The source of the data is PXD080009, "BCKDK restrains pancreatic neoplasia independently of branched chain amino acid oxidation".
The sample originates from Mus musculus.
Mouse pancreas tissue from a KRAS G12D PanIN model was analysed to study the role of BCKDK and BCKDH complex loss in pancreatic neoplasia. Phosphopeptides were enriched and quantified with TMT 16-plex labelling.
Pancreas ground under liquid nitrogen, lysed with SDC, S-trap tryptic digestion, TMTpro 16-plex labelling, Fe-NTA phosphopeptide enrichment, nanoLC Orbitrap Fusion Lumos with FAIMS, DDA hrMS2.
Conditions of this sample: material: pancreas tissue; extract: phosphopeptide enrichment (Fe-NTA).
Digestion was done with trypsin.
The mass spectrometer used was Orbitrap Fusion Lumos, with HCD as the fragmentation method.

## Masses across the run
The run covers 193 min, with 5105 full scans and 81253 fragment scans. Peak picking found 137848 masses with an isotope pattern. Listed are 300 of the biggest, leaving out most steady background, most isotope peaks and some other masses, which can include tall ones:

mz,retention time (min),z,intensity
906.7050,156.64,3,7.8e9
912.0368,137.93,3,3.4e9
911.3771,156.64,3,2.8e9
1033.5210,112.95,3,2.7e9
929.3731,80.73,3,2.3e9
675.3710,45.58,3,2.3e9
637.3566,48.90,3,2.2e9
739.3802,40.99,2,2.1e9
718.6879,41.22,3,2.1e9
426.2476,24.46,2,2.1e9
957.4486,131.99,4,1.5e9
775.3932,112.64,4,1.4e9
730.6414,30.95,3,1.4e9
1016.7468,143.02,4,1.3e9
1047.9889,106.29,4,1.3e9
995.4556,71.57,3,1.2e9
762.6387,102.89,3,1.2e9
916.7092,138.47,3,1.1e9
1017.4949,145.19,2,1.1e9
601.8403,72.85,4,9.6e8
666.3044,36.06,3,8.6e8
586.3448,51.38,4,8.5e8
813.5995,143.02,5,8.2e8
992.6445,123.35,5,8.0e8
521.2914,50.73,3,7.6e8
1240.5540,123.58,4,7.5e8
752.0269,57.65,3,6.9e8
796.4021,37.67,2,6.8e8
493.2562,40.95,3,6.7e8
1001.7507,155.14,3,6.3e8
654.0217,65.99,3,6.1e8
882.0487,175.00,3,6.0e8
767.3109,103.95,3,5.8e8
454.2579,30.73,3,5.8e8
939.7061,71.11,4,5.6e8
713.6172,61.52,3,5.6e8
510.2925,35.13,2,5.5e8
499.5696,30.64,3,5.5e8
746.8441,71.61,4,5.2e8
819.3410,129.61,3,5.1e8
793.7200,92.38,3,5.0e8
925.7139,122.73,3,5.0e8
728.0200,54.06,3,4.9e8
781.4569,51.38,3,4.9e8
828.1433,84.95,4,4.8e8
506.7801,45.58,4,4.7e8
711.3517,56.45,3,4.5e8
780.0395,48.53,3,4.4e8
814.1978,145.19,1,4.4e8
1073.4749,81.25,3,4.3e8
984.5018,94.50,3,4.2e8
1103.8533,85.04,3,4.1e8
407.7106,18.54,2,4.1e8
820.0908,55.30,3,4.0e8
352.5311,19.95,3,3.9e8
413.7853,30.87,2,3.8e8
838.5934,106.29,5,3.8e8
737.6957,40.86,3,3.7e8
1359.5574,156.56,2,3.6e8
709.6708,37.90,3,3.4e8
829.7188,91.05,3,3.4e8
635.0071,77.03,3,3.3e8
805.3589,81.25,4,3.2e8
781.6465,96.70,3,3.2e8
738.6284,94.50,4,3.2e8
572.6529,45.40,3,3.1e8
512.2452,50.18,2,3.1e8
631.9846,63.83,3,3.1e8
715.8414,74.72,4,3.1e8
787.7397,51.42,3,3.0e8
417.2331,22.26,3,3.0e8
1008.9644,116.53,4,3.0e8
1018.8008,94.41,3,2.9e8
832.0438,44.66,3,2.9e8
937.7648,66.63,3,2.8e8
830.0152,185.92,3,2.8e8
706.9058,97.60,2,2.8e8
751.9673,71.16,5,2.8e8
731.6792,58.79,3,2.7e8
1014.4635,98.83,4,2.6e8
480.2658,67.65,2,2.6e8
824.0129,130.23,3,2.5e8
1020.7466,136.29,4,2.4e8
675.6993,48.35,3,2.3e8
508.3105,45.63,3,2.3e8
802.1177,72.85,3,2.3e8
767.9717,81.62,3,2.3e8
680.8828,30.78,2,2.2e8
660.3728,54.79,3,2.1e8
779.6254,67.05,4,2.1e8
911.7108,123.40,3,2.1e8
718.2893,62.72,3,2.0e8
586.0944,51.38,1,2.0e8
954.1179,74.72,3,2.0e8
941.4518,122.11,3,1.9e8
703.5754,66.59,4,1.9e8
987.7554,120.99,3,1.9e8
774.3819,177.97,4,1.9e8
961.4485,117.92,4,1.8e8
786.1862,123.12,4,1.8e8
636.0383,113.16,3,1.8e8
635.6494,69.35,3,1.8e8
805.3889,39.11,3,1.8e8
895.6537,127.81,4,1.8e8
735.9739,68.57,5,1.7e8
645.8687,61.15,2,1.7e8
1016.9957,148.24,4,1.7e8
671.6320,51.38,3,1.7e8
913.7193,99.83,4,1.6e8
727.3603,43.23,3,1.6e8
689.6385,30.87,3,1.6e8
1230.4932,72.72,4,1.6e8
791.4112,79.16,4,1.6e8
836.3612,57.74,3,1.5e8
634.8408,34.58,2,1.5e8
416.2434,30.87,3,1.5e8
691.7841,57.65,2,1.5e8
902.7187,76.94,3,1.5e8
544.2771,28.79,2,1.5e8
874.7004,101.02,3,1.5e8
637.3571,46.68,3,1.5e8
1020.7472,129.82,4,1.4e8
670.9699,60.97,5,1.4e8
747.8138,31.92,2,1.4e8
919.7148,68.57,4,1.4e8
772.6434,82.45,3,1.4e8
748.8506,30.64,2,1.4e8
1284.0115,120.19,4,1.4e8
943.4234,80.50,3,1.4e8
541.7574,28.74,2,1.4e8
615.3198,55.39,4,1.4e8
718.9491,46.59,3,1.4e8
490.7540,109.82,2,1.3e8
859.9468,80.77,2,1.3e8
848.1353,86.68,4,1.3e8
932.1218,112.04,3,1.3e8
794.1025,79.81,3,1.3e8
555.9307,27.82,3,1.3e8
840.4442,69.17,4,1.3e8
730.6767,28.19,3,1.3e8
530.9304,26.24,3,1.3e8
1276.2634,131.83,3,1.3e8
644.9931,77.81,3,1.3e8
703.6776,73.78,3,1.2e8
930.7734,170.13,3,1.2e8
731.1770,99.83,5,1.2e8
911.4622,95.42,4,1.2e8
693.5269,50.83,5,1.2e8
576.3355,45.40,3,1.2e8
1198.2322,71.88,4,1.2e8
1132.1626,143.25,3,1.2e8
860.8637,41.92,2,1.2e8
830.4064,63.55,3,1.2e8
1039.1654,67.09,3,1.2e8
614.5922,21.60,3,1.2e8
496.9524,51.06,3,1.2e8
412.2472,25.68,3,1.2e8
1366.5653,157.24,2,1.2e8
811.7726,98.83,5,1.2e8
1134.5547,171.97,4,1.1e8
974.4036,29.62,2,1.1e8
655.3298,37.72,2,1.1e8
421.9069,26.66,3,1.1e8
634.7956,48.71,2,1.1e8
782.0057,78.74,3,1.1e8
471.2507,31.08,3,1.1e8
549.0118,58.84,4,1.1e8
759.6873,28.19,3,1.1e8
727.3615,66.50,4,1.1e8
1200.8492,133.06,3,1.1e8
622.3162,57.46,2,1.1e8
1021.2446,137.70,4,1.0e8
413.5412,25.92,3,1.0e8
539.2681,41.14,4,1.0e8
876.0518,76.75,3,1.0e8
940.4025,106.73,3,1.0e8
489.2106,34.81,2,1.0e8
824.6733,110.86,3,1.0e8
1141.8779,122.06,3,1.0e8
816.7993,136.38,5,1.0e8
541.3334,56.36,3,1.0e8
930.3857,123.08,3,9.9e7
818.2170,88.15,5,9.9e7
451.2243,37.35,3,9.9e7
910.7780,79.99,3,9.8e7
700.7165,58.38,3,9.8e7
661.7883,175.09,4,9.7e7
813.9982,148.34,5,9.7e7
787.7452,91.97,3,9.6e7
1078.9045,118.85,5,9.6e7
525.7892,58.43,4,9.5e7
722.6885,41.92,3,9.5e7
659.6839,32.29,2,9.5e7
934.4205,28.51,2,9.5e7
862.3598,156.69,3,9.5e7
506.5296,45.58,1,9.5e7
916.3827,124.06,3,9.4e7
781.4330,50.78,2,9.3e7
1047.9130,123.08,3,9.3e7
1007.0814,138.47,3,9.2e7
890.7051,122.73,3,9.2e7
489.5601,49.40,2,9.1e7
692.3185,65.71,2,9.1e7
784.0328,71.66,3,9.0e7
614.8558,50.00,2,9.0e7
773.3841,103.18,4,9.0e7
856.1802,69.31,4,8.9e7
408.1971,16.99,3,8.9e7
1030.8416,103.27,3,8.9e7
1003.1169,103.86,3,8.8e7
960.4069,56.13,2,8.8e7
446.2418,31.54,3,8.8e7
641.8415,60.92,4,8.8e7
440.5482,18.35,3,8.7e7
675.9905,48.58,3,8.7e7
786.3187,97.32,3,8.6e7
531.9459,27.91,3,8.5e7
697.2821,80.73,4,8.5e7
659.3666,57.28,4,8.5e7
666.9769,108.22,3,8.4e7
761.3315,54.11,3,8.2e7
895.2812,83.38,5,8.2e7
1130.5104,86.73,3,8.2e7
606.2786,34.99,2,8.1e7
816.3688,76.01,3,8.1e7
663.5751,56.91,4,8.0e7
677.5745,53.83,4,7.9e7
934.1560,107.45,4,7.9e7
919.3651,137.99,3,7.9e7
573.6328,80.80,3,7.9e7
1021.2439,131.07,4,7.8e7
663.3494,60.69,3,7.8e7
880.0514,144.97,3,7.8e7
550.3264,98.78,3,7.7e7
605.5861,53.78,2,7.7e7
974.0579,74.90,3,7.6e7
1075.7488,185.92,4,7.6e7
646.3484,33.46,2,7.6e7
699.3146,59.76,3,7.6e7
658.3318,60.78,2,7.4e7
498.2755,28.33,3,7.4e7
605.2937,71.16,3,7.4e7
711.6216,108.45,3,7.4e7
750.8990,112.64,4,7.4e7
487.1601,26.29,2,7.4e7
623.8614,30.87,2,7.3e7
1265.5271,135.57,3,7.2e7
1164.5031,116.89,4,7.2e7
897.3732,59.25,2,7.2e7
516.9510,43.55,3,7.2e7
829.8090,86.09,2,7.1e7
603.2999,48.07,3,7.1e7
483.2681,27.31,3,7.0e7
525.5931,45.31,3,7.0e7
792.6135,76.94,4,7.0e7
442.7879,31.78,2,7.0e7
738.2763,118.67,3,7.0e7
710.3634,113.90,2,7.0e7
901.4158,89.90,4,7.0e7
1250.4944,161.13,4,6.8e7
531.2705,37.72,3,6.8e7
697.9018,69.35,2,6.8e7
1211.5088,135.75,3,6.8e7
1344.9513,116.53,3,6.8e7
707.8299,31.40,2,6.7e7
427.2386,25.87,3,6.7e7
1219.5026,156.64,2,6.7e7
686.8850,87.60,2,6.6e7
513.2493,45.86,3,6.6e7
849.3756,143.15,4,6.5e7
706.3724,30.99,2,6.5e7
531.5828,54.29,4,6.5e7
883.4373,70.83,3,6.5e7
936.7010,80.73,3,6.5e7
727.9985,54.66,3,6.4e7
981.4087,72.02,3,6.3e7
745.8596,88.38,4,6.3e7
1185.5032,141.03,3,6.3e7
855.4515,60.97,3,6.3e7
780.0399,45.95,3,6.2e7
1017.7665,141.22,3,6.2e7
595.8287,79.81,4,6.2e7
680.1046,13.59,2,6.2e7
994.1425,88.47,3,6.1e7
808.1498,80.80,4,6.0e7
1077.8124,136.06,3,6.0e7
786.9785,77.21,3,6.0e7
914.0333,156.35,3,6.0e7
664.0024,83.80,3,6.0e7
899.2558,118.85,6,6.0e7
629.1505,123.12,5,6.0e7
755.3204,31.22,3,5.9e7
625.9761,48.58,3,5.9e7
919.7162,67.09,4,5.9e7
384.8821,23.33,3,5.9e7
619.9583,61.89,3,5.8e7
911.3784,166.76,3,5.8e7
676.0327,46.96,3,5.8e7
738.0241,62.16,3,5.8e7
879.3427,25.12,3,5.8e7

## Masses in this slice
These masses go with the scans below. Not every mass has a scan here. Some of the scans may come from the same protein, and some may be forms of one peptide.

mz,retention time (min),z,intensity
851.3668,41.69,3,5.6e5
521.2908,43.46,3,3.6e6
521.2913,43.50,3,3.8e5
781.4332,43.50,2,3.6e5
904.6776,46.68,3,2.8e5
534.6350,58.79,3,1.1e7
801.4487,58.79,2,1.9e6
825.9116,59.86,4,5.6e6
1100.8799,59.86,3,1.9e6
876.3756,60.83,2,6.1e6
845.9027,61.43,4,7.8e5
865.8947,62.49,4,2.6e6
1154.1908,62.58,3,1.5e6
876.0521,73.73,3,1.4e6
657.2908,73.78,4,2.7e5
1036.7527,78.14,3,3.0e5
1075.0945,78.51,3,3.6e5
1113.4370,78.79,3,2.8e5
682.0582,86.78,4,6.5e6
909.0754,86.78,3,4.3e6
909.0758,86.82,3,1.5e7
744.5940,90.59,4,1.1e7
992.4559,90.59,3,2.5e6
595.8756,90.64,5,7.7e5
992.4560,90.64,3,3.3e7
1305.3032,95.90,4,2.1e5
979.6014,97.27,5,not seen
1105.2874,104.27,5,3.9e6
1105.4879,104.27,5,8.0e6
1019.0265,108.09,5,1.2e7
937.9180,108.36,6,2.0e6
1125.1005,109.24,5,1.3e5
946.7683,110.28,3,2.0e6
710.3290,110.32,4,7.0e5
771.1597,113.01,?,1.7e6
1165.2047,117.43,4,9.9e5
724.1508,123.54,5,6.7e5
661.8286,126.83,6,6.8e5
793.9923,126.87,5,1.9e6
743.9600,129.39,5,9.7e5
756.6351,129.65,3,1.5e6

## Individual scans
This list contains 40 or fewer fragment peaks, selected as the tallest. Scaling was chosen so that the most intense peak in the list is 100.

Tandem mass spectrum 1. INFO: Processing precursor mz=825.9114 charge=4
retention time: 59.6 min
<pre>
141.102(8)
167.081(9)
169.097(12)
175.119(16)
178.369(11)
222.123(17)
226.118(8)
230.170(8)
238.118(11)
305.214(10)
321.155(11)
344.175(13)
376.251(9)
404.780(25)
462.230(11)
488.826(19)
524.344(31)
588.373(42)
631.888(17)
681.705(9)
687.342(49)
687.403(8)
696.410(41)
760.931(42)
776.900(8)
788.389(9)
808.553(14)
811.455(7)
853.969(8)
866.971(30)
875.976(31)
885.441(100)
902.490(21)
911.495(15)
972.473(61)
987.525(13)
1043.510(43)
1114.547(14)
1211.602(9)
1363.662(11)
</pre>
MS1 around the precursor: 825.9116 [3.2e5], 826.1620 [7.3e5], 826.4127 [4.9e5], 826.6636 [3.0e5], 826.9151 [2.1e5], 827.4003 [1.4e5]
Ranked matches:
* [TMTpro]-AK[TMTpro]PAAQSEEETATS[Phospho]PAASPTPQSAER (favoured, 80%)
* [TMTpro]-AK[TMTpro]PAAQSEEET[Phospho]ATSPAASPTPQSAER (outside chance, 10%)
* [TMTpro]-AK[TMTpro]PAAQSEEETAT[Phospho]SPAASPTPQSAER (outside chance, 10%)
Too few site-determining ions to place the modification firmly.
Interpreted peaks for the leading candidate: y8 (885.44); y9 (972.47); y6 (687.34); y10 (1043.51); b9^2+ (760.93); b6^2+ (588.37); b8^2+ (696.41); b5^2+ (524.34); b11^2+ (875.98); b11-H2O^2+ (866.97); b2^2+ (404.78); b12-H2O^2+ (902.49); b4^2+ (488.83); b7^2+ (631.89); y1 (175.12); b12^2+ (911.50); y11 (1114.55); b2 (808.55); y6^2+ (344.18); int. PA (169.10); y4 (462.23); tag ion (305.21); b1 (376.25); y12 (1211.60); y7 (788.39); b8-H2O^2+ (687.40); int. PQ (226.12); int. PA-CO (141.10)

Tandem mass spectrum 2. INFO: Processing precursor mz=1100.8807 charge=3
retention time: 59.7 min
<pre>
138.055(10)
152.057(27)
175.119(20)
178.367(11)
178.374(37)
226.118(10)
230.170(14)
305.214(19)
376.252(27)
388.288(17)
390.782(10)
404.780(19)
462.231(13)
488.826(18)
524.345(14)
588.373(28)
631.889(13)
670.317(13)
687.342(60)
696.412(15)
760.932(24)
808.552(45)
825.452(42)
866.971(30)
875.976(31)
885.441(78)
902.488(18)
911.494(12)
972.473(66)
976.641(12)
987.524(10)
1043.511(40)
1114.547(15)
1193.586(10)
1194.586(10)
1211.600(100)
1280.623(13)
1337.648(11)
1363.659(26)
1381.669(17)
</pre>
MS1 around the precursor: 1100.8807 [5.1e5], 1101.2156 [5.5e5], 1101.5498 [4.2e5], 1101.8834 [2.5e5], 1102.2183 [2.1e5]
Ranked matches:
* [TMTpro]-AK[TMTpro]PAAQSEEETATS[Phospho]PAASPTPQSAER (secure, 98%)
Interpreted peaks: y12 (1211.60); y8 (885.44); y9 (972.47); y6 (687.34); b2 (808.55); b10^2+ (825.45); y10 (1043.51); b11^2+ (875.98); b11-H2O^2+ (866.97); b6^2+ (588.37); b1 (376.25); b9^2+ (760.93); y1 (175.12); tag ion (305.21); b2^2+ (404.78); b4^2+ (488.83); b12-H2O^2+ (902.49); y14-H3PO4 (1381.67); y11 (1114.55); b8^2+ (696.41); b5^2+ (524.35); y13-H3PO4 (1280.62); b7^2+ (631.89); y4 (462.23); y6-NH3 (670.32); b4 (976.64); b12^2+ (911.49); int. PQ (226.12); y12-H2O isotope (1194.59); y12-H2O (1193.59)

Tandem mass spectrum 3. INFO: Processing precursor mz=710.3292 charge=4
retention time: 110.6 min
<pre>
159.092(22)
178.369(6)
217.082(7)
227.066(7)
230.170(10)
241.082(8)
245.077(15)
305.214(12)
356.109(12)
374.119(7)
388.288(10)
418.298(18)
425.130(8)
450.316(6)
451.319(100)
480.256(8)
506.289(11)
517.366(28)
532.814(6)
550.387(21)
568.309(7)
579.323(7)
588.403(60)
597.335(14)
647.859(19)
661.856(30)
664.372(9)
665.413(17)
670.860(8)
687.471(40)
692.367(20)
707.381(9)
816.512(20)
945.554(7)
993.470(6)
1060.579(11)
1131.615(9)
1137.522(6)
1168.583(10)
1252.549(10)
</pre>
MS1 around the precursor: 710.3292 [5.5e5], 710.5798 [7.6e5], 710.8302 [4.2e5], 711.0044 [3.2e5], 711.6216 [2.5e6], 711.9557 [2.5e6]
Ranked matches:
* [TMTpro]-LVAVEEDAES[Phospho]EDEDEEDVK[TMTpro] (secure, 99%)
Interpreted peaks: y1 (451.32); b3 (588.40); b4 (687.47); b2 (517.37); y2 (550.39); b5 (816.51); b1 (418.30); y3 (665.41); int. ED (245.08); tag ion (305.21); int. EED-H2O (356.11); b7 (1060.58); b8 (1131.62); int. ED-CO (217.08); b6 (945.55); int. ED-H2O (227.07); int. EED (374.12)

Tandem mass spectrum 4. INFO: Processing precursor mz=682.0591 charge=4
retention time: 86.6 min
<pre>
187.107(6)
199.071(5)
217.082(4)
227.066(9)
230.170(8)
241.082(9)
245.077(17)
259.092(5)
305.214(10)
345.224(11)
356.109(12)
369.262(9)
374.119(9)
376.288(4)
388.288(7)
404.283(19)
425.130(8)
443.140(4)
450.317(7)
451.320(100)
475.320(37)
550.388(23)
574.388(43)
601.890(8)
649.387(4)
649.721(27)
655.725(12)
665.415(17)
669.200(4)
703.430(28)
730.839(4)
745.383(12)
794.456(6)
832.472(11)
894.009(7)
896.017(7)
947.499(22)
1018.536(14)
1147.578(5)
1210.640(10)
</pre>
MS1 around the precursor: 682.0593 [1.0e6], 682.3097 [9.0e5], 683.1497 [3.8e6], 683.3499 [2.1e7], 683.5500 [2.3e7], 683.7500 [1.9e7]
Compared with scan 3, the neutral mass is about 113.08 Da lighter. Shared peaks include that scan's y1, y2 and y3. Shifted by that mass: scan 3's b2 to 404.28 (b1 here), b3 to 475.32 (b2 here), b4 to 574.39 (b3 here), b5 to 703.43 (b4 here), b6 to 832.47 (b5 here).
Ranked matches:
* [TMTpro]-VAVEEDAES[Phospho]EDEDEEDVK[TMTpro] (secure, 99%)
Interpreted peaks: y1 (451.32); b3 (574.39); b2 (475.32); b4 (703.43); y2 (550.39); b6 (947.50); b1 (404.28); y3 (665.42); int. ED (245.08); b7 (1018.54); int. EED-H2O (356.11); b5 (832.47); tag ion (305.21); int. EED (374.12); int. ED-H2O (227.07); int. EE-H2O (241.08); y4 (794.46); int. EE (259.09); b8 (1147.58); int. ED-CO (217.08); a1 (376.29)

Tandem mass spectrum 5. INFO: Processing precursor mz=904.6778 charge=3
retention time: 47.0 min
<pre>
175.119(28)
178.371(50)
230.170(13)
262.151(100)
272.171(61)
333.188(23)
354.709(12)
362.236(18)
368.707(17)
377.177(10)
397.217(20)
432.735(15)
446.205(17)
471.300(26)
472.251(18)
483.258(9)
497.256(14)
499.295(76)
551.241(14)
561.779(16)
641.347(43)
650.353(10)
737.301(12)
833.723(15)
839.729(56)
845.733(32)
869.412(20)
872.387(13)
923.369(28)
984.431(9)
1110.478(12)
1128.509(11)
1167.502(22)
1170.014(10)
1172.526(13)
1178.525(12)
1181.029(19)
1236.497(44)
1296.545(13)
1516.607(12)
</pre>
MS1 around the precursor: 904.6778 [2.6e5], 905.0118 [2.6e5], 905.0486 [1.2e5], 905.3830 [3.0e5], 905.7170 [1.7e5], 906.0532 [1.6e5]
Ranked matches:
* [TMTpro]-GHPS[Phospho]AGAEEEGGS[Phospho]DGS[Phospho]AAEAEPR (secure, 98%)
Interpreted peaks: b2 (499.30); y2 (272.17); y1 (175.12); a2 (471.30); b4-H3PO4^2+ (333.19); y9-H3PO4 (869.41); b6-H3PO4^2+ (397.22); b1 (362.24); y4 (472.25); b6^2+ (446.21); b5-H3PO4^2+ (368.71); b9-H3PO4^2+ (561.78); b7-H3PO4^2+ (432.74); b8-H3PO4^2+ (497.26); y10-H3PO4 (984.43)

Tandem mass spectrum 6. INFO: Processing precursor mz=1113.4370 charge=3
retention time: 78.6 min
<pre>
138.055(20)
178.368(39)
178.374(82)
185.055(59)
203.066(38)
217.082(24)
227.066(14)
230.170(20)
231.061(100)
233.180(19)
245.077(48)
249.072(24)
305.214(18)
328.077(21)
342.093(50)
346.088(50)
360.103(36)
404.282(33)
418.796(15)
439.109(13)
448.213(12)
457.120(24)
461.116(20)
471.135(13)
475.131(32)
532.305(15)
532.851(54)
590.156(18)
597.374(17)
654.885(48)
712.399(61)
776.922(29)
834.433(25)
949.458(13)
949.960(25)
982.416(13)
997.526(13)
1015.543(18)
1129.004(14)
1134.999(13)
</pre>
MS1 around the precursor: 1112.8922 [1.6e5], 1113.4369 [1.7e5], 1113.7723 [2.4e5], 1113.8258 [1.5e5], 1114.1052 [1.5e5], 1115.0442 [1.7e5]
Ranked matches:
* [TMTpro]-VK[TMTpro]LDEDDEDDDEDDEDDEDDDDD (secure, 99%)
Interpreted peaks: y2-H2O (231.06); b7^2+ (712.40); b4^2+ (532.85); int. DED-H2O (342.09); y3-H2O (346.09); b6^2+ (654.89); int. DE (245.08); int. DED (360.10); b1 (404.28); int. DEDD (475.13); b8^2+ (776.92); b9^2+ (834.43); b11^2+ isotope (949.96); int. DE-CO (217.08); y2 (249.07); y4-H2O (461.12); tag ion (305.21); b5^2+ (597.37); b2^2+ (418.80); int. DE-H2O (227.07); b14^2+ (1129.00); b11^2+ (949.46)

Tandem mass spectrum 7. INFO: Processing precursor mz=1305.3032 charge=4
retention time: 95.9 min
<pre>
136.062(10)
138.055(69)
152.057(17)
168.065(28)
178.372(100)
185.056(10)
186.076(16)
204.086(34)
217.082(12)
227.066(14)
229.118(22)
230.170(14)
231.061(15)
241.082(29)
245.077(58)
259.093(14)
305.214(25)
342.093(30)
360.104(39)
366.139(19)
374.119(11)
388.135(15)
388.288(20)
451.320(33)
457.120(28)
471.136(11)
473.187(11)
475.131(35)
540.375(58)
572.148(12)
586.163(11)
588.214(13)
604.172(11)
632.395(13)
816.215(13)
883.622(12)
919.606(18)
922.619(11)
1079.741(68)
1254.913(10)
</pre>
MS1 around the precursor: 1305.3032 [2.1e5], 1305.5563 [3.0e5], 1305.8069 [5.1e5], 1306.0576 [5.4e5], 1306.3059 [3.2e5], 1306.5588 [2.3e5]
Ranked matches:
* LDEDDEDDDEDDEDDEDDDDDDFDEEETEEK[TMTpro]VPVK[TMTpro]K[TMTpro] (uncertain, 60%)
Interpreted peaks: y4 (1079.74); y4^2+ (540.38); int. DED (360.10); int. DEDD (475.13); y1 (451.32); int. DED-H2O (342.09); tag ion (305.21); b2 (229.12); int. EEE (388.14); b5 (588.21); y2 (883.62); b4 (473.19); int. DEE (374.12)

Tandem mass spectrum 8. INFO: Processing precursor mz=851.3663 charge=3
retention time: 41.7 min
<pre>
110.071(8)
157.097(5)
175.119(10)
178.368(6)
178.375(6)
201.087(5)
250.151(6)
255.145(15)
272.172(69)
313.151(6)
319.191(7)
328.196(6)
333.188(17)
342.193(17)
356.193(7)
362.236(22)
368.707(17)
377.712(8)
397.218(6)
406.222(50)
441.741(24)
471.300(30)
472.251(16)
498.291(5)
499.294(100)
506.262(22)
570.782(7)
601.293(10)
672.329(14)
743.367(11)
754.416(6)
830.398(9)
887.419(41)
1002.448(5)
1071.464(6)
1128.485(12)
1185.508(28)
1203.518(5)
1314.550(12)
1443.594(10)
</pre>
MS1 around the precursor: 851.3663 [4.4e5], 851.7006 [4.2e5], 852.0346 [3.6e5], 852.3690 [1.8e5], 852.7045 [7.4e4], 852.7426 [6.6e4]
Against scan 5, the neutral mass is about 159.93 Da lighter. The peaks in common include that scan's b1, b2, y1, y2 and y4.
Ranked matches:
* [TMTpro]-GHPSAGAEEEGGS[Phospho]DGSAAEAEPR (secure, 99%)
Interpreted peaks: b2 (499.29); y2 (272.17); b6^2+ (406.22); y9 (887.42); a2 (471.30); y13-H3PO4 (1185.51); b7^2+ (441.74); b1 (362.24); b8^2+ (506.26); b4^2+ (342.19); b4-H2O^2+ (333.19); b5-H2O^2+ (368.71); y4 (472.25); y2-NH3 (255.15); y6 (672.33); y14-H3PO4 (1314.55); y12-H3PO4 (1128.49); y7 (743.37); y15-H3PO4 (1443.59); y5 (601.29); y1 (175.12); y8 (830.40); immonium H (110.07); b5^2+ (377.71); b9^2+ (570.78); b2^2+ (250.15); b6-H2O^2+ (397.22); int. PSAG (313.15); y11-H3PO4 (1071.46); b5 (754.42); y10 (1002.45); int. AE (201.09)

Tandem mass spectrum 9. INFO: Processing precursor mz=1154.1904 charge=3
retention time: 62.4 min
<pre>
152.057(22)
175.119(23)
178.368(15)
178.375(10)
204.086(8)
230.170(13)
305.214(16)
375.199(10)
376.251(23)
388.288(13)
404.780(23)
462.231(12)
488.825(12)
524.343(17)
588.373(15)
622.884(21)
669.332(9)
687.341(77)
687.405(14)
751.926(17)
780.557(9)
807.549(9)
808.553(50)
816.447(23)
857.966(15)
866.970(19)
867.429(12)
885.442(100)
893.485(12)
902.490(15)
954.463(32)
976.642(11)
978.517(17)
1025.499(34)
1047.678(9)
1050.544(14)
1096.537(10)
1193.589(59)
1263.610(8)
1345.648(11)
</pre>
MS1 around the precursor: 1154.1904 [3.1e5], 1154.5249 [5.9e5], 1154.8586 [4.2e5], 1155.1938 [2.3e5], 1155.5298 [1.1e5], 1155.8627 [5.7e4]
Against scan 2, this peptide measures about 159.93 Da heavier. Shared peaks include that scan's b4, b4^2+, b5^2+, b6^2+, y1, y4, y6 and y8.
Ranked matches:
* [TMTpro]-AK[TMTpro]PAAQS[Phospho]EEETATS[Phospho]PAAS[Phospho]PTPQSAER (probable, 90%)
Interpreted peaks: y8 (885.44); y6 (687.34); y12-H3PO4 (1193.59); b2 (808.55); y10-H3PO4 (1025.50); y9-H3PO4 (954.46); y1 (175.12); b10-H3PO4^2+ (816.45); b1 (376.25); b2^2+ (404.78); b7-H3PO4^2+ (622.88); b11-H3PO4^2+ (866.97); b9-H3PO4^2+ (751.93); b5^2+ (524.34); tag ion (305.21); b12-H3PO4^2+ (902.49); b6^2+ (588.37); b8-H3PO4^2+ (687.41); y4 (462.23); b4^2+ (488.83); y8-H2O (867.43); b4 (976.64); y3 (375.20); y11-H3PO4 (1096.54); a2 (780.56); b5 (1047.68); y6-H2O (669.33)

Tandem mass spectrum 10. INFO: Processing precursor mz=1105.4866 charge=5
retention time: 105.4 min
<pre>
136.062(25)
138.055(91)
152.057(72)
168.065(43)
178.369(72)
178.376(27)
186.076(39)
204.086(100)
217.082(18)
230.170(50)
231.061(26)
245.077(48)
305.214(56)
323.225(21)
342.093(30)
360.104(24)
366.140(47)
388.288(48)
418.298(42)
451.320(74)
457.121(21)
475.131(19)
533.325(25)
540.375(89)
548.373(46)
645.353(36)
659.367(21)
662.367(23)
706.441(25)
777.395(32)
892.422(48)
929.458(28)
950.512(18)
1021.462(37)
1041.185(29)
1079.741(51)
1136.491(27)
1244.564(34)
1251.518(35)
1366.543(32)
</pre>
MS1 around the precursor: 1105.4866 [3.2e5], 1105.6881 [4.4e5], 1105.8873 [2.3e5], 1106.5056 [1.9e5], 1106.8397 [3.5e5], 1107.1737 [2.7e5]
Ranked matches:
* [TMTpro]-LDEDDEDDDEDDEDDEDDDDDDFDEEETEEK[TMTpro]VPVK[TMTpro]K[TMTpro] at M+1 (probable, 90%)
Interpreted peaks: y4^2+ (540.38); y1 (451.32); tag ion (305.21); y4 (1079.74); b5 (892.42); b1 (418.30); b6 (1021.46); b8 (1251.52); b9 (1366.54); b4 (777.40); int. DED-H2O (342.09); b7 (1136.49); b2 (533.33); int. DED (360.10); b3 (662.37); int. DEDD (475.13); y16^3+ (950.51)

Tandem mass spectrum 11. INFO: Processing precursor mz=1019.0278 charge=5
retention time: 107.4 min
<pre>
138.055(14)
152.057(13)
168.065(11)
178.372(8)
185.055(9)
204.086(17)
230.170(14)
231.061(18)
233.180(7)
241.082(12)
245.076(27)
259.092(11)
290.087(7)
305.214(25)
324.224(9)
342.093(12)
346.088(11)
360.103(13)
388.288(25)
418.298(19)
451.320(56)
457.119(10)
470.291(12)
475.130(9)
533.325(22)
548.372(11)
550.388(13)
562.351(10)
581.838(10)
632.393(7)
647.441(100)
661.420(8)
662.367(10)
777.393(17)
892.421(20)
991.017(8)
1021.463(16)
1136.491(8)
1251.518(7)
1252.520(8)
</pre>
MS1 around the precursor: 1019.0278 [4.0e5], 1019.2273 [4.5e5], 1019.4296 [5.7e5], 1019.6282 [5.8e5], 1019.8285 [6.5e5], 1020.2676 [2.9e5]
Ranked matches:
* [TMTpro]-LDEDDEDDDEDDEDDEDDDDDDFDEEETEEK[TMTpro]VPVK[TMTpro] at M+1 (probable, 90%)
Interpreted peaks: y3 (647.44); y1 (451.32); int. DE (245.08); tag ion (305.21); b2 (533.33); b5 (892.42); b1 (418.30); int. DD (231.06); b4 (777.39); b6 (1021.46); y2 (550.39); int. DED (360.10); int. EE-H2O (241.08); int. DED-H2O (342.09); int. EE (259.09); int. DDD (346.09); b3 (662.37); int. EK[TMTpro] (562.35); int. DEDD (475.13); y3^2+ (324.22); b7 (1136.49); b8 isotope (1252.52); int. EK[TMTpro]V (661.42); b8 (1251.52)

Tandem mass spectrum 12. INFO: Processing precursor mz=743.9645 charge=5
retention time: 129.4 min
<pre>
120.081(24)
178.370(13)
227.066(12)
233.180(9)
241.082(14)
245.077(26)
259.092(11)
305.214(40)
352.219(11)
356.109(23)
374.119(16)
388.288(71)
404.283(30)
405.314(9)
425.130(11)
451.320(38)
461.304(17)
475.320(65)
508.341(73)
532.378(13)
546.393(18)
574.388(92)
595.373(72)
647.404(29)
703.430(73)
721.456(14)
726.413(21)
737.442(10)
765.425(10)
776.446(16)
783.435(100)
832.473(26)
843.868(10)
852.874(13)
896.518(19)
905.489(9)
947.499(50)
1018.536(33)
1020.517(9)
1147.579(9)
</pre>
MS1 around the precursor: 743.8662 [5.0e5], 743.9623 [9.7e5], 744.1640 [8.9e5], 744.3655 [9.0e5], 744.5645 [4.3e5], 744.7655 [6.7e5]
Against scan 4, this peptide measures about 990.58 Da heavier. Recurring here: scan 4's b2, b3, b4, b5, b6, b7, b8 and y1.
Ranked matches:
* [TMTpro]-VAVEEDAES[Phospho]EDEDEEDVK[TMTpro]LLGMSGK[TMTpro] (secure, 99%)
Interpreted peaks: y5 (783.44); b3 (574.39); y2 (508.34); b4 (703.43); y3 (595.37); b2 (475.32); b6 (947.50); tag ion (305.21); y1 (451.32); b7 (1018.54); b1 (404.28); int. DVK[TMTpro] (647.40); int. ED (245.08); b5 (832.47); int. EED-H2O (356.11); y4 (726.41); y6 (896.52); a3 (546.39); int. EDVK[TMTpro] (776.45); int. EED (374.12); y8^2+ (721.46); int. EE-H2O (241.08); int. VK[TMTpro] (532.38); int. ED-H2O (227.07); int. EE (259.09); y5-H2O (765.43); b8 (1147.58)

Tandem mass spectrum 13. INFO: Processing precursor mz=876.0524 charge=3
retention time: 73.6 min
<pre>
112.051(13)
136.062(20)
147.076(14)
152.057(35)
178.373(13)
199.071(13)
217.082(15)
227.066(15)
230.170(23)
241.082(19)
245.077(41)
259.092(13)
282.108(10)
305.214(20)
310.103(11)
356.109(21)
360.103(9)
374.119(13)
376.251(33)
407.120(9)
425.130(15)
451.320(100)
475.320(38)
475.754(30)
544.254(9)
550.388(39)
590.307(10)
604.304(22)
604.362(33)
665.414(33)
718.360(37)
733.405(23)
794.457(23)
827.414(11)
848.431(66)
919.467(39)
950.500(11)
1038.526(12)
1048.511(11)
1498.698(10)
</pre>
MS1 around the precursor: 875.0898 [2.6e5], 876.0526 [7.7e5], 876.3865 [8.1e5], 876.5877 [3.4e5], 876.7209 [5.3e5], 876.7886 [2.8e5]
Relative to scan 4, this peptide measures about 99.07 Da lighter. The peaks in common include scan 4's y1, y2, y3 and y4. Shifted by that mass: that scan's b2 to 376.25 (b1 here), b3 to 475.32 (b2 here), b4 to 604.36 (b3 here), b5 to 733.41 (b4 here), b6 to 848.43 (b5 here).
Ranked matches:
* [TMTpro]-AVEEDAES[Phospho]EDEDEEDVK[TMTpro] (secure, 99%)
Interpreted peaks: y1 (451.32); b5 (848.43); int. ED (245.08); b6 (919.47); y2 (550.39); b2 (475.32); b3 (604.36); b1 (376.25); y3 (665.41); b4 (733.41); y4 (794.46); int. EED-H2O (356.11); tag ion (305.21); int. EE-H2O (241.08); int. ED-H2O (227.07); int. ED-CO (217.08); int. EE (259.09); int. EED (374.12); y6 (1038.53); b7 (1048.51); int. DED (360.10)

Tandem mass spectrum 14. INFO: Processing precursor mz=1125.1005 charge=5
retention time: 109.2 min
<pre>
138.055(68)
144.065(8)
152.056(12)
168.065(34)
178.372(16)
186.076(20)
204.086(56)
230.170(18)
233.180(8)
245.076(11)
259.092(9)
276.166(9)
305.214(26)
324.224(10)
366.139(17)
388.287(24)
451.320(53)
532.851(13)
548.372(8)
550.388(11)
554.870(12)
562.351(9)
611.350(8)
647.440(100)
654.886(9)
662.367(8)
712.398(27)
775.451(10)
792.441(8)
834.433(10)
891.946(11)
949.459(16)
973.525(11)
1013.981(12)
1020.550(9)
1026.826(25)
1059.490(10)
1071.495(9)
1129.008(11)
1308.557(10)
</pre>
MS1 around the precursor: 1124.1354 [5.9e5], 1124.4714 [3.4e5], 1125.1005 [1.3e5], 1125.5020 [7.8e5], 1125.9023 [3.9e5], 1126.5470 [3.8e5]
Relative to scan 6, the neutral mass is about 2283.18 Da heavier. Recurring here: that scan's b4^2+, b6^2+, b7^2+, b9^2+, b11^2+ and b14^2+.
Ranked matches:
* [TMTpro]-VK[TMTpro]LDEDDEDDDEDDEDDEDDDDDDFDEEETEEK[TMTpro]VPVK[TMTpro] (probable, 90%)
Interpreted peaks: y3 (647.44); y1 (451.32); b7^2+ (712.40); tag ion (305.21); b11^2+ (949.46); b4^2+ (532.85); b12^2+ (1013.98); int. DE (245.08); b10^2+ (891.95); y2 (550.39); b14^2+ (1129.01); b17^2+ (1308.56); y3^2+ (324.22); b9^2+ (834.43); b6^2+ (654.89); b13^2+ (1071.50); int. EE (259.09); int. EK[TMTpro] (562.35); y12^2+ (1020.55); int. TEEK[TMTpro] (792.44)

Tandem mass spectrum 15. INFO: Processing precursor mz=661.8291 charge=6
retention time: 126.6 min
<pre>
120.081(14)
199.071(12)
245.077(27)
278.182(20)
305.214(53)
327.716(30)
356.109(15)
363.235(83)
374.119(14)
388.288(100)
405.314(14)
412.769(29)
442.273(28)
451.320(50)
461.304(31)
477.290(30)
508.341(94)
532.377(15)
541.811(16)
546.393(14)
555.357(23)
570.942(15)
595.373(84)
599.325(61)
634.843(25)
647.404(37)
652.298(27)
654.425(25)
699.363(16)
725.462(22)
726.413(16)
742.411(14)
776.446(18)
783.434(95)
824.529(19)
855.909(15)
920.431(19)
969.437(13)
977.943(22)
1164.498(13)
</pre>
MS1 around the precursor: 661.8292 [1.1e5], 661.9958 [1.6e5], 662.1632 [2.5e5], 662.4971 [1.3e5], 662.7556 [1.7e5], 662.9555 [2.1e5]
Against scan 12, the neutral mass is about 250.14 Da heavier. Recurring here: scan 12's y1, y2, y3, y4 and y5. Moved by the same mass: scan 12's b1 to 654.43 (b3 here), b2 to 725.46 (b4 here), b3 to 824.53 (b5 here).
Ranked matches:
* [TMTpro]-HLVAVEEDAES[Phospho]EDEDEEDVK[TMTpro]LLGMSGK[TMTpro] (secure, 99%)
Interpreted peaks: y5 (783.43); y2 (508.34); y3 (595.37); b4^2+ (363.24); b8^2+ (599.33); tag ion (305.21); y1 (451.32); int. DVK[TMTpro] (647.40); b3^2+ (327.72); b6^2+ (477.29); b5^2+ (412.77); b1 (442.27); int. ED (245.08); b3 (654.43); b9^2+ (634.84); b2 (555.36); b4 (725.46); b15-H3PO4^2+ (977.94); b2^2+ (278.18); b14-H3PO4^2+ (920.43); b5 (824.53); int. EDVK[TMTpro] (776.45); b7^2+ (541.81); b10^2+ (699.36); y4 (726.41); int. VK[TMTpro] (532.38); int. EED-H2O (356.11); b13-H3PO4^2+ (855.91); int. K[TMTpro]L (546.39); int. EED (374.12); b18-H3PO4^2+ (1164.50)

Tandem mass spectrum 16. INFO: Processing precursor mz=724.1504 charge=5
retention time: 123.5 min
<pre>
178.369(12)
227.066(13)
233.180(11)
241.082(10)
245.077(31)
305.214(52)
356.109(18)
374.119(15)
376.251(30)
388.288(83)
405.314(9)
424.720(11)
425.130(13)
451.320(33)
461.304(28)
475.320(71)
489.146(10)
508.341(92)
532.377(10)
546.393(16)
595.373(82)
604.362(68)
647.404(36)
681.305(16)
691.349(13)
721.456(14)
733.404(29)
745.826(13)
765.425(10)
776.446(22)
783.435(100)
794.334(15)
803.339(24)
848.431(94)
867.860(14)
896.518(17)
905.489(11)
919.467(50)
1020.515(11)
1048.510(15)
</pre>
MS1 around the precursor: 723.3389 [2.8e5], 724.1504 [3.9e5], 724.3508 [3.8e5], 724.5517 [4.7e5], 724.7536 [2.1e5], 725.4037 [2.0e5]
Against scan 12, the neutral mass is about 99.07 Da lighter. Recurring here: that scan's y1, y2, y3, y5, y6 and y8^2+. Moved by the same mass: scan 12's b2 to 376.25 (b1 here), b3 to 475.32 (b2 here), b4 to 604.36 (b3 here), b5 to 733.40 (b4 here), b6 to 848.43 (b5 here).
Ranked matches:
* [TMTpro]-AVEEDAES[Phospho]EDEDEEDVK[TMTpro]LLGMSGK[TMTpro] (secure, 99%)
Interpreted peaks: y5 (783.44); b5 (848.43); y2 (508.34); y3 (595.37); b2 (475.32); b3 (604.36); tag ion (305.21); b6 (919.47); int. DVK[TMTpro] (647.40); y1 (451.32); int. ED (245.08); b1 (376.25); b4 (733.40); int. EDVK[TMTpro] (776.45); int. EED-H2O (356.11); y6 (896.52); int. K[TMTpro]L (546.39); b7 (1048.51); int. EED (374.12); y8^2+ (721.46); int. ED-H2O (227.07); a7 (1020.52); y5-H2O (765.43); int. VK[TMTpro] (532.38); int. EDED (489.15)

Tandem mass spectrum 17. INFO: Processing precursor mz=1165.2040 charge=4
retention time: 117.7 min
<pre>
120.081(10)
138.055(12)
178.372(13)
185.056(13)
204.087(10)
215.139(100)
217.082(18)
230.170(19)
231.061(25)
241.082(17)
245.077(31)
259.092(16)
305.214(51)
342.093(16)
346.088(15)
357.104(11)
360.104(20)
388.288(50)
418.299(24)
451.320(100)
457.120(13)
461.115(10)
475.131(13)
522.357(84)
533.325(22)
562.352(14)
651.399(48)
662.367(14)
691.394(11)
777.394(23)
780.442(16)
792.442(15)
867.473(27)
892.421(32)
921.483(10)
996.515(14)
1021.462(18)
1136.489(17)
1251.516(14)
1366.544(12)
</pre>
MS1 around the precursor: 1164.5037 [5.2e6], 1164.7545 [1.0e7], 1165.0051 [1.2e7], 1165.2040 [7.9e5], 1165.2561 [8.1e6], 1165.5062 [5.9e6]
Ranked matches:
* [TMTpro]-LDEDDEDDDEDDEDDEDDDDDDFDEEETEEK[TMTpro]VPV (probable, 90%)
Interpreted peaks: y2 (215.14); tag ion (305.21); b5 (892.42); b1 (418.30); b4 (777.39); b2 (533.33); int. DED (360.10); b6 (1021.46); b7 (1136.49); int. DED-H2O (342.09); int. DDD (346.09); int. TEEK[TMTpro] (792.44); b8 (1251.52); b3 (662.37); int. DEDD (475.13); b9 (1366.54); int. EEK[TMTpro] (691.39); immonium F (120.08); int. DDDD (461.12)

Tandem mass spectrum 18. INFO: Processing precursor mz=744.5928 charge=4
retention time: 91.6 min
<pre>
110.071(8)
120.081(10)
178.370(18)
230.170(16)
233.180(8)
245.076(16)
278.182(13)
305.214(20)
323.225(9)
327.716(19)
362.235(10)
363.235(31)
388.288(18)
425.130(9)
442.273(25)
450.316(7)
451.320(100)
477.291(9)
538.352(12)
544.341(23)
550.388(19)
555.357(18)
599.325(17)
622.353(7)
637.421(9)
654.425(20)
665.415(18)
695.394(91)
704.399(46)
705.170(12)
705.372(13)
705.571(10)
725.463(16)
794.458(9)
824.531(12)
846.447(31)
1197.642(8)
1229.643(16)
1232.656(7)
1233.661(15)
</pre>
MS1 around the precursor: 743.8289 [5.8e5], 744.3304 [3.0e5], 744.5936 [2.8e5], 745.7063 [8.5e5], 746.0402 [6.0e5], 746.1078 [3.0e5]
Compared with scan 3, this peptide measures about 137.05 Da heavier. Recurring here: that scan's y1, y2 and y3. Moved by the same mass: scan 3's b1 to 555.36 (b2 here), b2 to 654.43 (b3 here), b3 to 725.46 (b4 here), b4 to 824.53 (b5 here), b7 to 1197.64 (b8 here).
Ranked matches:
* [TMTpro]-HLVAVEEDAES[Phospho]EDEDEEDVK[TMTpro] (secure, 99%)
Interpreted peaks: y1 (451.32); b4^2+ (363.24); b1 (442.27); tag ion (305.21); b3 (654.43); y2 (550.39); b3^2+ (327.72); b2 (555.36); y3 (665.42); b8^2+ (599.33); int. ED (245.08); b4 (725.46); b2^2+ (278.18); b5 (824.53); b6^2+ (477.29); y4 (794.46); immonium H (110.07); b8 (1197.64)

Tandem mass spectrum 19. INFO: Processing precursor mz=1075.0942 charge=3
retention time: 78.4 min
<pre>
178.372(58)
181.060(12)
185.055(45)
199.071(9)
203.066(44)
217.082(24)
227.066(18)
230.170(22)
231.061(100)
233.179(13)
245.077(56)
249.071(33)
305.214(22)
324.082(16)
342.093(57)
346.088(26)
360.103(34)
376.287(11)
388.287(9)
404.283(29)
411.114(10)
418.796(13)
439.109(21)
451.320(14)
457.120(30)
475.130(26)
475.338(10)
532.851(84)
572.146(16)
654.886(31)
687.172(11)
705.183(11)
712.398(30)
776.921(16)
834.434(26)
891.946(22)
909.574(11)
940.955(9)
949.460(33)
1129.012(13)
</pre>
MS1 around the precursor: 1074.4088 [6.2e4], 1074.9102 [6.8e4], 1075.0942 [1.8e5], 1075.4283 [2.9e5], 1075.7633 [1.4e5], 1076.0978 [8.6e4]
Against scan 6, the neutral mass is about 115.03 Da lighter. Recurring here: scan 6's b4^2+, b6^2+, b7^2+, b8^2+, b9^2+, b11^2+, b14^2+ and y2.
Ranked matches:
* [TMTpro]-VK[TMTpro]LDEDDEDDDEDDEDDEDDDD (secure, 99%)
Interpreted peaks: y2-H2O (231.06); b4^2+ (532.85); int. DED-H2O (342.09); int. DE (245.08); int. DED (360.10); b11^2+ (949.46); y2 (249.07); b6^2+ (654.89); b7^2+ (712.40); b1 (404.28); b9^2+ (834.43); y3-H2O (346.09); int. DEDD (475.13); int. DE-CO (217.08); b10^2+ (891.95); tag ion (305.21); int. DE-H2O (227.07); b8^2+ (776.92); b2^2+ (418.80); b14^2+ (1129.01); a1 (376.29); y6-H2O (705.18); b3^2+ (475.34); b11-NH3^2+ (940.96)

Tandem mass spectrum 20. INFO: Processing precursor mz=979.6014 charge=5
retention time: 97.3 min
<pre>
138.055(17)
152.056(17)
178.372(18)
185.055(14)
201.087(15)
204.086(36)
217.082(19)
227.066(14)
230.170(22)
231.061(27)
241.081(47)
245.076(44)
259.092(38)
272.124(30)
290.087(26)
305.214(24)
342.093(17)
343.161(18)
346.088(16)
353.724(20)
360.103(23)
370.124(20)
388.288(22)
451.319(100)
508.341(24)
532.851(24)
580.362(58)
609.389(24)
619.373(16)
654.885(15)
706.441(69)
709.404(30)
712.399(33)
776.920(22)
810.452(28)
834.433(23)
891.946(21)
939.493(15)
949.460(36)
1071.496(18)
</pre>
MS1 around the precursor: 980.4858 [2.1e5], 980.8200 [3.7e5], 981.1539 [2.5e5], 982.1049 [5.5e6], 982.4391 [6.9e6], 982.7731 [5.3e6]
Relative to scan 14, this peptide measures about 727.50 Da lighter. Recurring here: scan 14's b4^2+, b6^2+, b7^2+, b9^2+, b10^2+, b11^2+, b13^2+ and y1.
Ranked matches:
* [TMTpro]-VK[TMTpro]LDEDDEDDDEDDEDDEDDDDDDFDEEETEEK[TMTpro] (probable, 90%)
Interpreted peaks: y1 (451.32); y2 (580.36); b11^2+ (949.46); b7^2+ (712.40); y3 (709.40); y4 (810.45); b4^2+ (532.85); tag ion (305.21); b9^2+ (834.43); int. DED (360.10); b8^2+ (776.92); b10^2+ (891.95); b13^2+ (1071.50); int. DED-H2O (342.09); int. DDD (346.09); b6^2+ (654.89); y5 (939.49)

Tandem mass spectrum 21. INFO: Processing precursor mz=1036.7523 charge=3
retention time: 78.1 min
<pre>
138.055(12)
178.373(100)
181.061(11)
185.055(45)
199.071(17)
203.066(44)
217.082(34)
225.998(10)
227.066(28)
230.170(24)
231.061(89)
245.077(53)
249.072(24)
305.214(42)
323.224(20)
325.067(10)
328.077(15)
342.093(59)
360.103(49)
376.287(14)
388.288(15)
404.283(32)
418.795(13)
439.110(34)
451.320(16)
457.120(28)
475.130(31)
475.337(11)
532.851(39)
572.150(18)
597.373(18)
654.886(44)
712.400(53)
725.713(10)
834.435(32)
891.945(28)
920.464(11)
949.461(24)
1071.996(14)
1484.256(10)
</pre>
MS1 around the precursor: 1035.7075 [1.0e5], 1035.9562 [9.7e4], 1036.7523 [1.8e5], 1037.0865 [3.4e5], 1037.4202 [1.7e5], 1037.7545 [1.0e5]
Compared with scan 19, the neutral mass is about 115.03 Da lighter. Shared peaks include scan 19's b3^2+, b4^2+, b6^2+, b7^2+, b9^2+, b10^2+, b11^2+ and y2.
Ranked matches:
* [TMTpro]-VK[TMTpro]LDEDDEDDDEDDEDDEDDD (secure, 99%)
Interpreted peaks: y2-H2O (231.06); int. DED-H2O (342.09); b7^2+ (712.40); int. DED (360.10); b6^2+ (654.89); tag ion (305.21); b4^2+ (532.85); b1 (404.28); b9^2+ (834.44); y4-H2O (475.13); b10^2+ (891.95); y2 (249.07); b11^2+ (949.46); b5^2+ (597.37); a1 (376.29); b2^2+ (418.80); b3^2+ (475.34)

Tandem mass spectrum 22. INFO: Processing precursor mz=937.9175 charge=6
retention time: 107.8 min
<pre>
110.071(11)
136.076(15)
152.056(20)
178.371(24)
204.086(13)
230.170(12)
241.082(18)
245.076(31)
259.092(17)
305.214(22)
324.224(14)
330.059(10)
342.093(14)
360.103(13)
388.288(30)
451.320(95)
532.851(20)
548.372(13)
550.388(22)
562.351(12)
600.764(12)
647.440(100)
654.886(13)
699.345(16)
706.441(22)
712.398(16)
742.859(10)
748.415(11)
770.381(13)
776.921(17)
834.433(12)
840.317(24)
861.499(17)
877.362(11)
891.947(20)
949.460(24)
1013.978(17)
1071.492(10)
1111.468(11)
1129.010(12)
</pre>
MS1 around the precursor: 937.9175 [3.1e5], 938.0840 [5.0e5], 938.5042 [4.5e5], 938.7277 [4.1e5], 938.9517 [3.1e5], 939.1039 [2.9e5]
Ranked matches:
* [TMTpro]-VK[TMTpro]LDEDDEDDDEDDEDDEDDDDDDFDEEETEEK[TMTpro]VPVK[TMTpro] at M+1 (probable, 90%)
Interpreted peaks: y3 (647.44); y1 (451.32); int. DE (245.08); b11^2+ (949.46); y2 (550.39); tag ion (305.21); b10^2+ (891.95); b4^2+ (532.85); int. EE-H2O (241.08); b8^2+ (776.92); b12^2+ (1013.98); int. EE (259.09); b7^2+ (712.40); y3^2+ (324.22); int. DED-H2O (342.09); int. DED (360.10); b6^2+ (654.89); b14^2+ (1129.01); b9^2+ (834.43); int. EK[TMTpro] (562.35); b13^2+ (1071.49)

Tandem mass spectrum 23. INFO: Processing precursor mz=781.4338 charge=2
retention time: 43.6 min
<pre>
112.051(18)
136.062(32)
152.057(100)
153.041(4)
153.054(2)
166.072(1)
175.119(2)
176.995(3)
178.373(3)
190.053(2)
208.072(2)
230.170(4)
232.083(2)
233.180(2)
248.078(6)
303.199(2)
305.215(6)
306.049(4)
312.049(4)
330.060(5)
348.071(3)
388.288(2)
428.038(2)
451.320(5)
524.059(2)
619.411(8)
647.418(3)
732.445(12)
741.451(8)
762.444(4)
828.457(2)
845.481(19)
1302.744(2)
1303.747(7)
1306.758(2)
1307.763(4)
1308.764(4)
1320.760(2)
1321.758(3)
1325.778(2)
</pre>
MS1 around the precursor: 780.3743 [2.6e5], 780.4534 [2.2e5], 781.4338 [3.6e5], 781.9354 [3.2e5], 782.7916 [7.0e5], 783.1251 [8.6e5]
Ranked matches:
* [TMTpro]-SVRDT[Phospho]PAK[TMTpro] (secure, 99%)
Interpreted peaks: b5-H3PO4 (845.48); prec-H3PO4^2+ (732.45); y3 (619.41); tag ion (305.22); y1 (451.32); b4 (762.44); b3 (647.42)

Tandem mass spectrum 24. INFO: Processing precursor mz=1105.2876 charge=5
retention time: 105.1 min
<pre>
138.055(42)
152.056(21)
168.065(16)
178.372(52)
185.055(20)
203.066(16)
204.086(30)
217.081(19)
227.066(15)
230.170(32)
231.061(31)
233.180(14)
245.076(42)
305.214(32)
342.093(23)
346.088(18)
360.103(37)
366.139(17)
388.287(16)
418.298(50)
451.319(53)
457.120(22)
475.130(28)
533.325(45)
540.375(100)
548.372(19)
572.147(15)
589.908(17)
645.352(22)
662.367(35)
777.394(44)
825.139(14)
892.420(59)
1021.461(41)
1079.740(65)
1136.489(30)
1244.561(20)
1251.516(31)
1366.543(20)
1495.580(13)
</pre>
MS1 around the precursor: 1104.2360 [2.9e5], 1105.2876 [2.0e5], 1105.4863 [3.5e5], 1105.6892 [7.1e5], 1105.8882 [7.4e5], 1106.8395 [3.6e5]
Against scan 17, this peptide measures about 864.61 Da heavier. Shared peaks include scan 17's b2, b3, b4, b5, b6, b7, b8 and b9. Shifted by that mass: scan 17's y2 to 1079.74 (y4 here).
Ranked matches:
* [TMTpro]-LDEDDEDDDEDDEDDEDDDDDDFDEEETEEK[TMTpro]VPVK[TMTpro]K[TMTpro] (probable, 90%)
Interpreted peaks: y4^2+ (540.38); y4 (1079.74); b5 (892.42); y1 (451.32); b1 (418.30); b2 (533.33); b4 (777.39); int. DE (245.08); b6 (1021.46); int. DED (360.10); b3 (662.37); tag ion (305.21); b8 (1251.52); int. DD (231.06); b7 (1136.49); int. DEDD (475.13); int. DED-H2O (342.09); b9 (1366.54); int. DE-CO (217.08); int. DDD (346.09); y5^2+ (589.91); int. DD-CO (203.07); int. DE-H2O (227.07); b10 (1495.58)

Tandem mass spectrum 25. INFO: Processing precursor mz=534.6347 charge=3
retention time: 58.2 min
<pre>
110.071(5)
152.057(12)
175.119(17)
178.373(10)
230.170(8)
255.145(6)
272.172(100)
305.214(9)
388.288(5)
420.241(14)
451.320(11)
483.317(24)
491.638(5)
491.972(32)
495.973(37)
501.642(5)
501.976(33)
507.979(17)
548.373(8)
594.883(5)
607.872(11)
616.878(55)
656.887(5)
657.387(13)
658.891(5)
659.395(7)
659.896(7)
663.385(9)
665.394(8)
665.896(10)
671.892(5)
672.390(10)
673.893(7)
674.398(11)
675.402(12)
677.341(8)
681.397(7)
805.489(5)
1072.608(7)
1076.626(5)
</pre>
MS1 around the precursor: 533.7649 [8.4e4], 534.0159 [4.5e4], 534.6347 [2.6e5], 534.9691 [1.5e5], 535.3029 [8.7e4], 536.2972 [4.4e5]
Ranked matches:
* [TMTpro]-DLK[TMTpro]PST[Phospho]PR (probable, 90%)
* [TMTpro]-DLK[TMTpro]PS[Phospho]TPR (outside chance, 5%)
Too few site-determining ions to place the modification firmly.
Interpreted peaks for the leading candidate: y2 (272.17); b6-H3PO4^2+ (616.88); prec-H3PO4^3+ (501.98); b3^2+ (483.32); y1 (175.12); b1 (420.24); b7-H3PO4^2+ isotope (665.90); tag ion (305.21); b7-H3PO4^2+ (665.39); y2-NH3 (255.15)

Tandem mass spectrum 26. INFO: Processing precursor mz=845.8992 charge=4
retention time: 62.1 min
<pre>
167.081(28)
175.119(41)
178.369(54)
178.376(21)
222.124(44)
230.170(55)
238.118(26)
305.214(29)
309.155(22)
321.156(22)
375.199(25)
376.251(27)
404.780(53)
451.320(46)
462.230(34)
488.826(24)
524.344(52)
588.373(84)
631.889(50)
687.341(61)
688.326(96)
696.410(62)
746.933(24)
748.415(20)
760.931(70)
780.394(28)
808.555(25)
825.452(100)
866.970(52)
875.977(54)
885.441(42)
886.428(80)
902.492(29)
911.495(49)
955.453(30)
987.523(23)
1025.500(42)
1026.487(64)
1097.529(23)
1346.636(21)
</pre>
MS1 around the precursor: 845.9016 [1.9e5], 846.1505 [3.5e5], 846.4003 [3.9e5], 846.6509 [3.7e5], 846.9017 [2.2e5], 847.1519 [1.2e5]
Compared with scan 2, this peptide measures about 79.95 Da heavier. Shared peaks include that scan's b9^2+, b10^2+, b11^2+, b12^2+, y1, y4, y6 and y8.
Ranked matches:
* [TMTpro]-AK[TMTpro]PAAQSEEETATS[Phospho]PAAS[Phospho]PTPQSAER (probable, 85%)
* [TMTpro]-AK[TMTpro]PAAQSEEETAT[Phospho]SPAAS[Phospho]PTPQSAER (outside chance, 5%)
* [TMTpro]-AK[TMTpro]PAAQSEEET[Phospho]ATSPAAS[Phospho]PTPQSAER (outside chance, 5%)
Too few site-determining ions to place the modification firmly.
Interpreted peaks for the leading candidate: b10^2+ (825.45); b6^2+ (588.37); b9^2+ (760.93); b8^2+ (696.41); y6 (687.34); b11^2+ (875.98); b2^2+ (404.78); b5^2+ (524.34); b11-H2O^2+ (866.97); b7^2+ (631.89); b12^2+ (911.50); y8 (885.44); y10-H3PO4 (1025.50); y1 (175.12); y4 (462.23); b12-H2O^2+ (902.49); tag ion (305.21); b1 (376.25); b2 (808.56); y3 (375.20); b4^2+ (488.83)

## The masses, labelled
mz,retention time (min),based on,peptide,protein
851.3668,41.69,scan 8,[TMTpro]-GHPSAGAEEEGGS[Phospho]DGSAAEAEPR,Eif3b
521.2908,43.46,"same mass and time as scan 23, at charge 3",[TMTpro]-SVRDT[Phospho]PAK[TMTpro],Npm1
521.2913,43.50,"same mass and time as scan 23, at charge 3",[TMTpro]-SVRDT[Phospho]PAK[TMTpro],Npm1
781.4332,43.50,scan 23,[TMTpro]-SVRDT[Phospho]PAK[TMTpro],Npm1
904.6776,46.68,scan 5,[TMTpro]-GHPS[Phospho]AGAEEEGGS[Phospho]DGS[Phospho]AAEAEPR,Eif3b
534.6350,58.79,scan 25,[TMTpro]-DLK[TMTpro]PST[Phospho]PR (site uncertain),Npm1
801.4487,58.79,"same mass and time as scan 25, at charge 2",[TMTpro]-DLK[TMTpro]PST[Phospho]PR (site uncertain),Npm1
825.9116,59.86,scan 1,[TMTpro]-AK[TMTpro]PAAQSEEETATS[Phospho]PAASPTPQSAER (site uncertain),Eif3b
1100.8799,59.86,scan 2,[TMTpro]-AK[TMTpro]PAAQSEEETATS[Phospho]PAASPTPQSAER,Eif3b
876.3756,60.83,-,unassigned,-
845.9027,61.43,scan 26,[TMTpro]-AK[TMTpro]PAAQSEEETATS[Phospho]PAAS[Phospho]PTPQSAER (site uncertain),Eif3b
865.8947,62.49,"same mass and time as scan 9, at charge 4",[TMTpro]-AK[TMTpro]PAAQS[Phospho]EEETATS[Phospho]PAAS[Phospho]PTPQSAER,Eif3b
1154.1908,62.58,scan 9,[TMTpro]-AK[TMTpro]PAAQS[Phospho]EEETATS[Phospho]PAAS[Phospho]PTPQSAER,Eif3b
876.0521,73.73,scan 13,[TMTpro]-AVEEDAES[Phospho]EDEDEEDVK[TMTpro],Npm1
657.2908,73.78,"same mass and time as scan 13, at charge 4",[TMTpro]-AVEEDAES[Phospho]EDEDEEDVK[TMTpro],Npm1
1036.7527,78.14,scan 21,[TMTpro]-VK[TMTpro]LDEDDEDDDEDDEDDEDDD,Npm1
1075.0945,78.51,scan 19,[TMTpro]-VK[TMTpro]LDEDDEDDDEDDEDDEDDDD,Npm1
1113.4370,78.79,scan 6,[TMTpro]-VK[TMTpro]LDEDDEDDDEDDEDDEDDDDD,Npm1
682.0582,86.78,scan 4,[TMTpro]-VAVEEDAES[Phospho]EDEDEEDVK[TMTpro],Npm1
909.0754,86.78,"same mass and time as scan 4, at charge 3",[TMTpro]-VAVEEDAES[Phospho]EDEDEEDVK[TMTpro],Npm1
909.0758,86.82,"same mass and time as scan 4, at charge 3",[TMTpro]-VAVEEDAES[Phospho]EDEDEEDVK[TMTpro],Npm1
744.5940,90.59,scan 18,[TMTpro]-HLVAVEEDAES[Phospho]EDEDEEDVK[TMTpro],Npm1
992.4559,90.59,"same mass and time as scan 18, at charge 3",[TMTpro]-HLVAVEEDAES[Phospho]EDEDEEDVK[TMTpro],Npm1
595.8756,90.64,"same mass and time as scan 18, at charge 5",[TMTpro]-HLVAVEEDAES[Phospho]EDEDEEDVK[TMTpro],Npm1
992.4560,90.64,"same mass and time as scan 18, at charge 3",[TMTpro]-HLVAVEEDAES[Phospho]EDEDEEDVK[TMTpro],Npm1
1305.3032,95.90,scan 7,LDEDDEDDDEDDEDDEDDDDDDFDEEETEEK[TMTpro]VPVK[TMTpro]K[TMTpro] (uncertain),"Npm1, if the peptide is right"
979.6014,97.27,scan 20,[TMTpro]-VK[TMTpro]LDEDDEDDDEDDEDDEDDDDDDFDEEETEEK[TMTpro],Npm1
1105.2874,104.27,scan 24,[TMTpro]-LDEDDEDDDEDDEDDEDDDDDDFDEEETEEK[TMTpro]VPVK[TMTpro]K[TMTpro],Npm1
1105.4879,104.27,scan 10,[TMTpro]-LDEDDEDDDEDDEDDEDDDDDDFDEEETEEK[TMTpro]VPVK[TMTpro]K[TMTpro] at M+1,Npm1
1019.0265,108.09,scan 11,[TMTpro]-LDEDDEDDDEDDEDDEDDDDDDFDEEETEEK[TMTpro]VPVK[TMTpro] at M+1,Npm1
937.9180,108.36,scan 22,[TMTpro]-VK[TMTpro]LDEDDEDDDEDDEDDEDDDDDDFDEEETEEK[TMTpro]VPVK[TMTpro] at M+1,Npm1
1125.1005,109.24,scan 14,[TMTpro]-VK[TMTpro]LDEDDEDDDEDDEDDEDDDDDDFDEEETEEK[TMTpro]VPVK[TMTpro],Npm1
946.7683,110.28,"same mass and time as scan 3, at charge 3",[TMTpro]-LVAVEEDAES[Phospho]EDEDEEDVK[TMTpro],Npm1
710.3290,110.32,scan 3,[TMTpro]-LVAVEEDAES[Phospho]EDEDEEDVK[TMTpro],Npm1
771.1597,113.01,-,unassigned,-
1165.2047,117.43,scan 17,[TMTpro]-LDEDDEDDDEDDEDDEDDDDDDFDEEETEEK[TMTpro]VPV,Npm1
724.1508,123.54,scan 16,[TMTpro]-AVEEDAES[Phospho]EDEDEEDVK[TMTpro]LLGMSGK[TMTpro],Npm1
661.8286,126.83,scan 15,[TMTpro]-HLVAVEEDAES[Phospho]EDEDEEDVK[TMTpro]LLGMSGK[TMTpro],Npm1
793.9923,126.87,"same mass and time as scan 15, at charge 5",[TMTpro]-HLVAVEEDAES[Phospho]EDEDEEDVK[TMTpro]LLGMSGK[TMTpro],Npm1
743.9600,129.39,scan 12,[TMTpro]-VAVEEDAES[Phospho]EDEDEEDVK[TMTpro]LLGMSGK[TMTpro],Npm1
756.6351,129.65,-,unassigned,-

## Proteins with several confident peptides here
- Scans 1, 2, 5, 8, 9 and 26: 2 peptides of Eukaryotic translation initiation factor 3 subunit B (Eif3b, Q8JZQ9). These scans cover residues 62-87 and 108-130 of its 803 residues.
- Scans 3, 4, 6, 10, 11, 12, 13, 14, 15, 16, 17, 18, 19, 20, 21, 22, 23, 24 and 25: 17 peptides of Nucleophosmin (Npm1, Q61937). These scans cover residues 115-141, 156-201 and 212-219 of its 292 residues. Scan 7 may belong here too.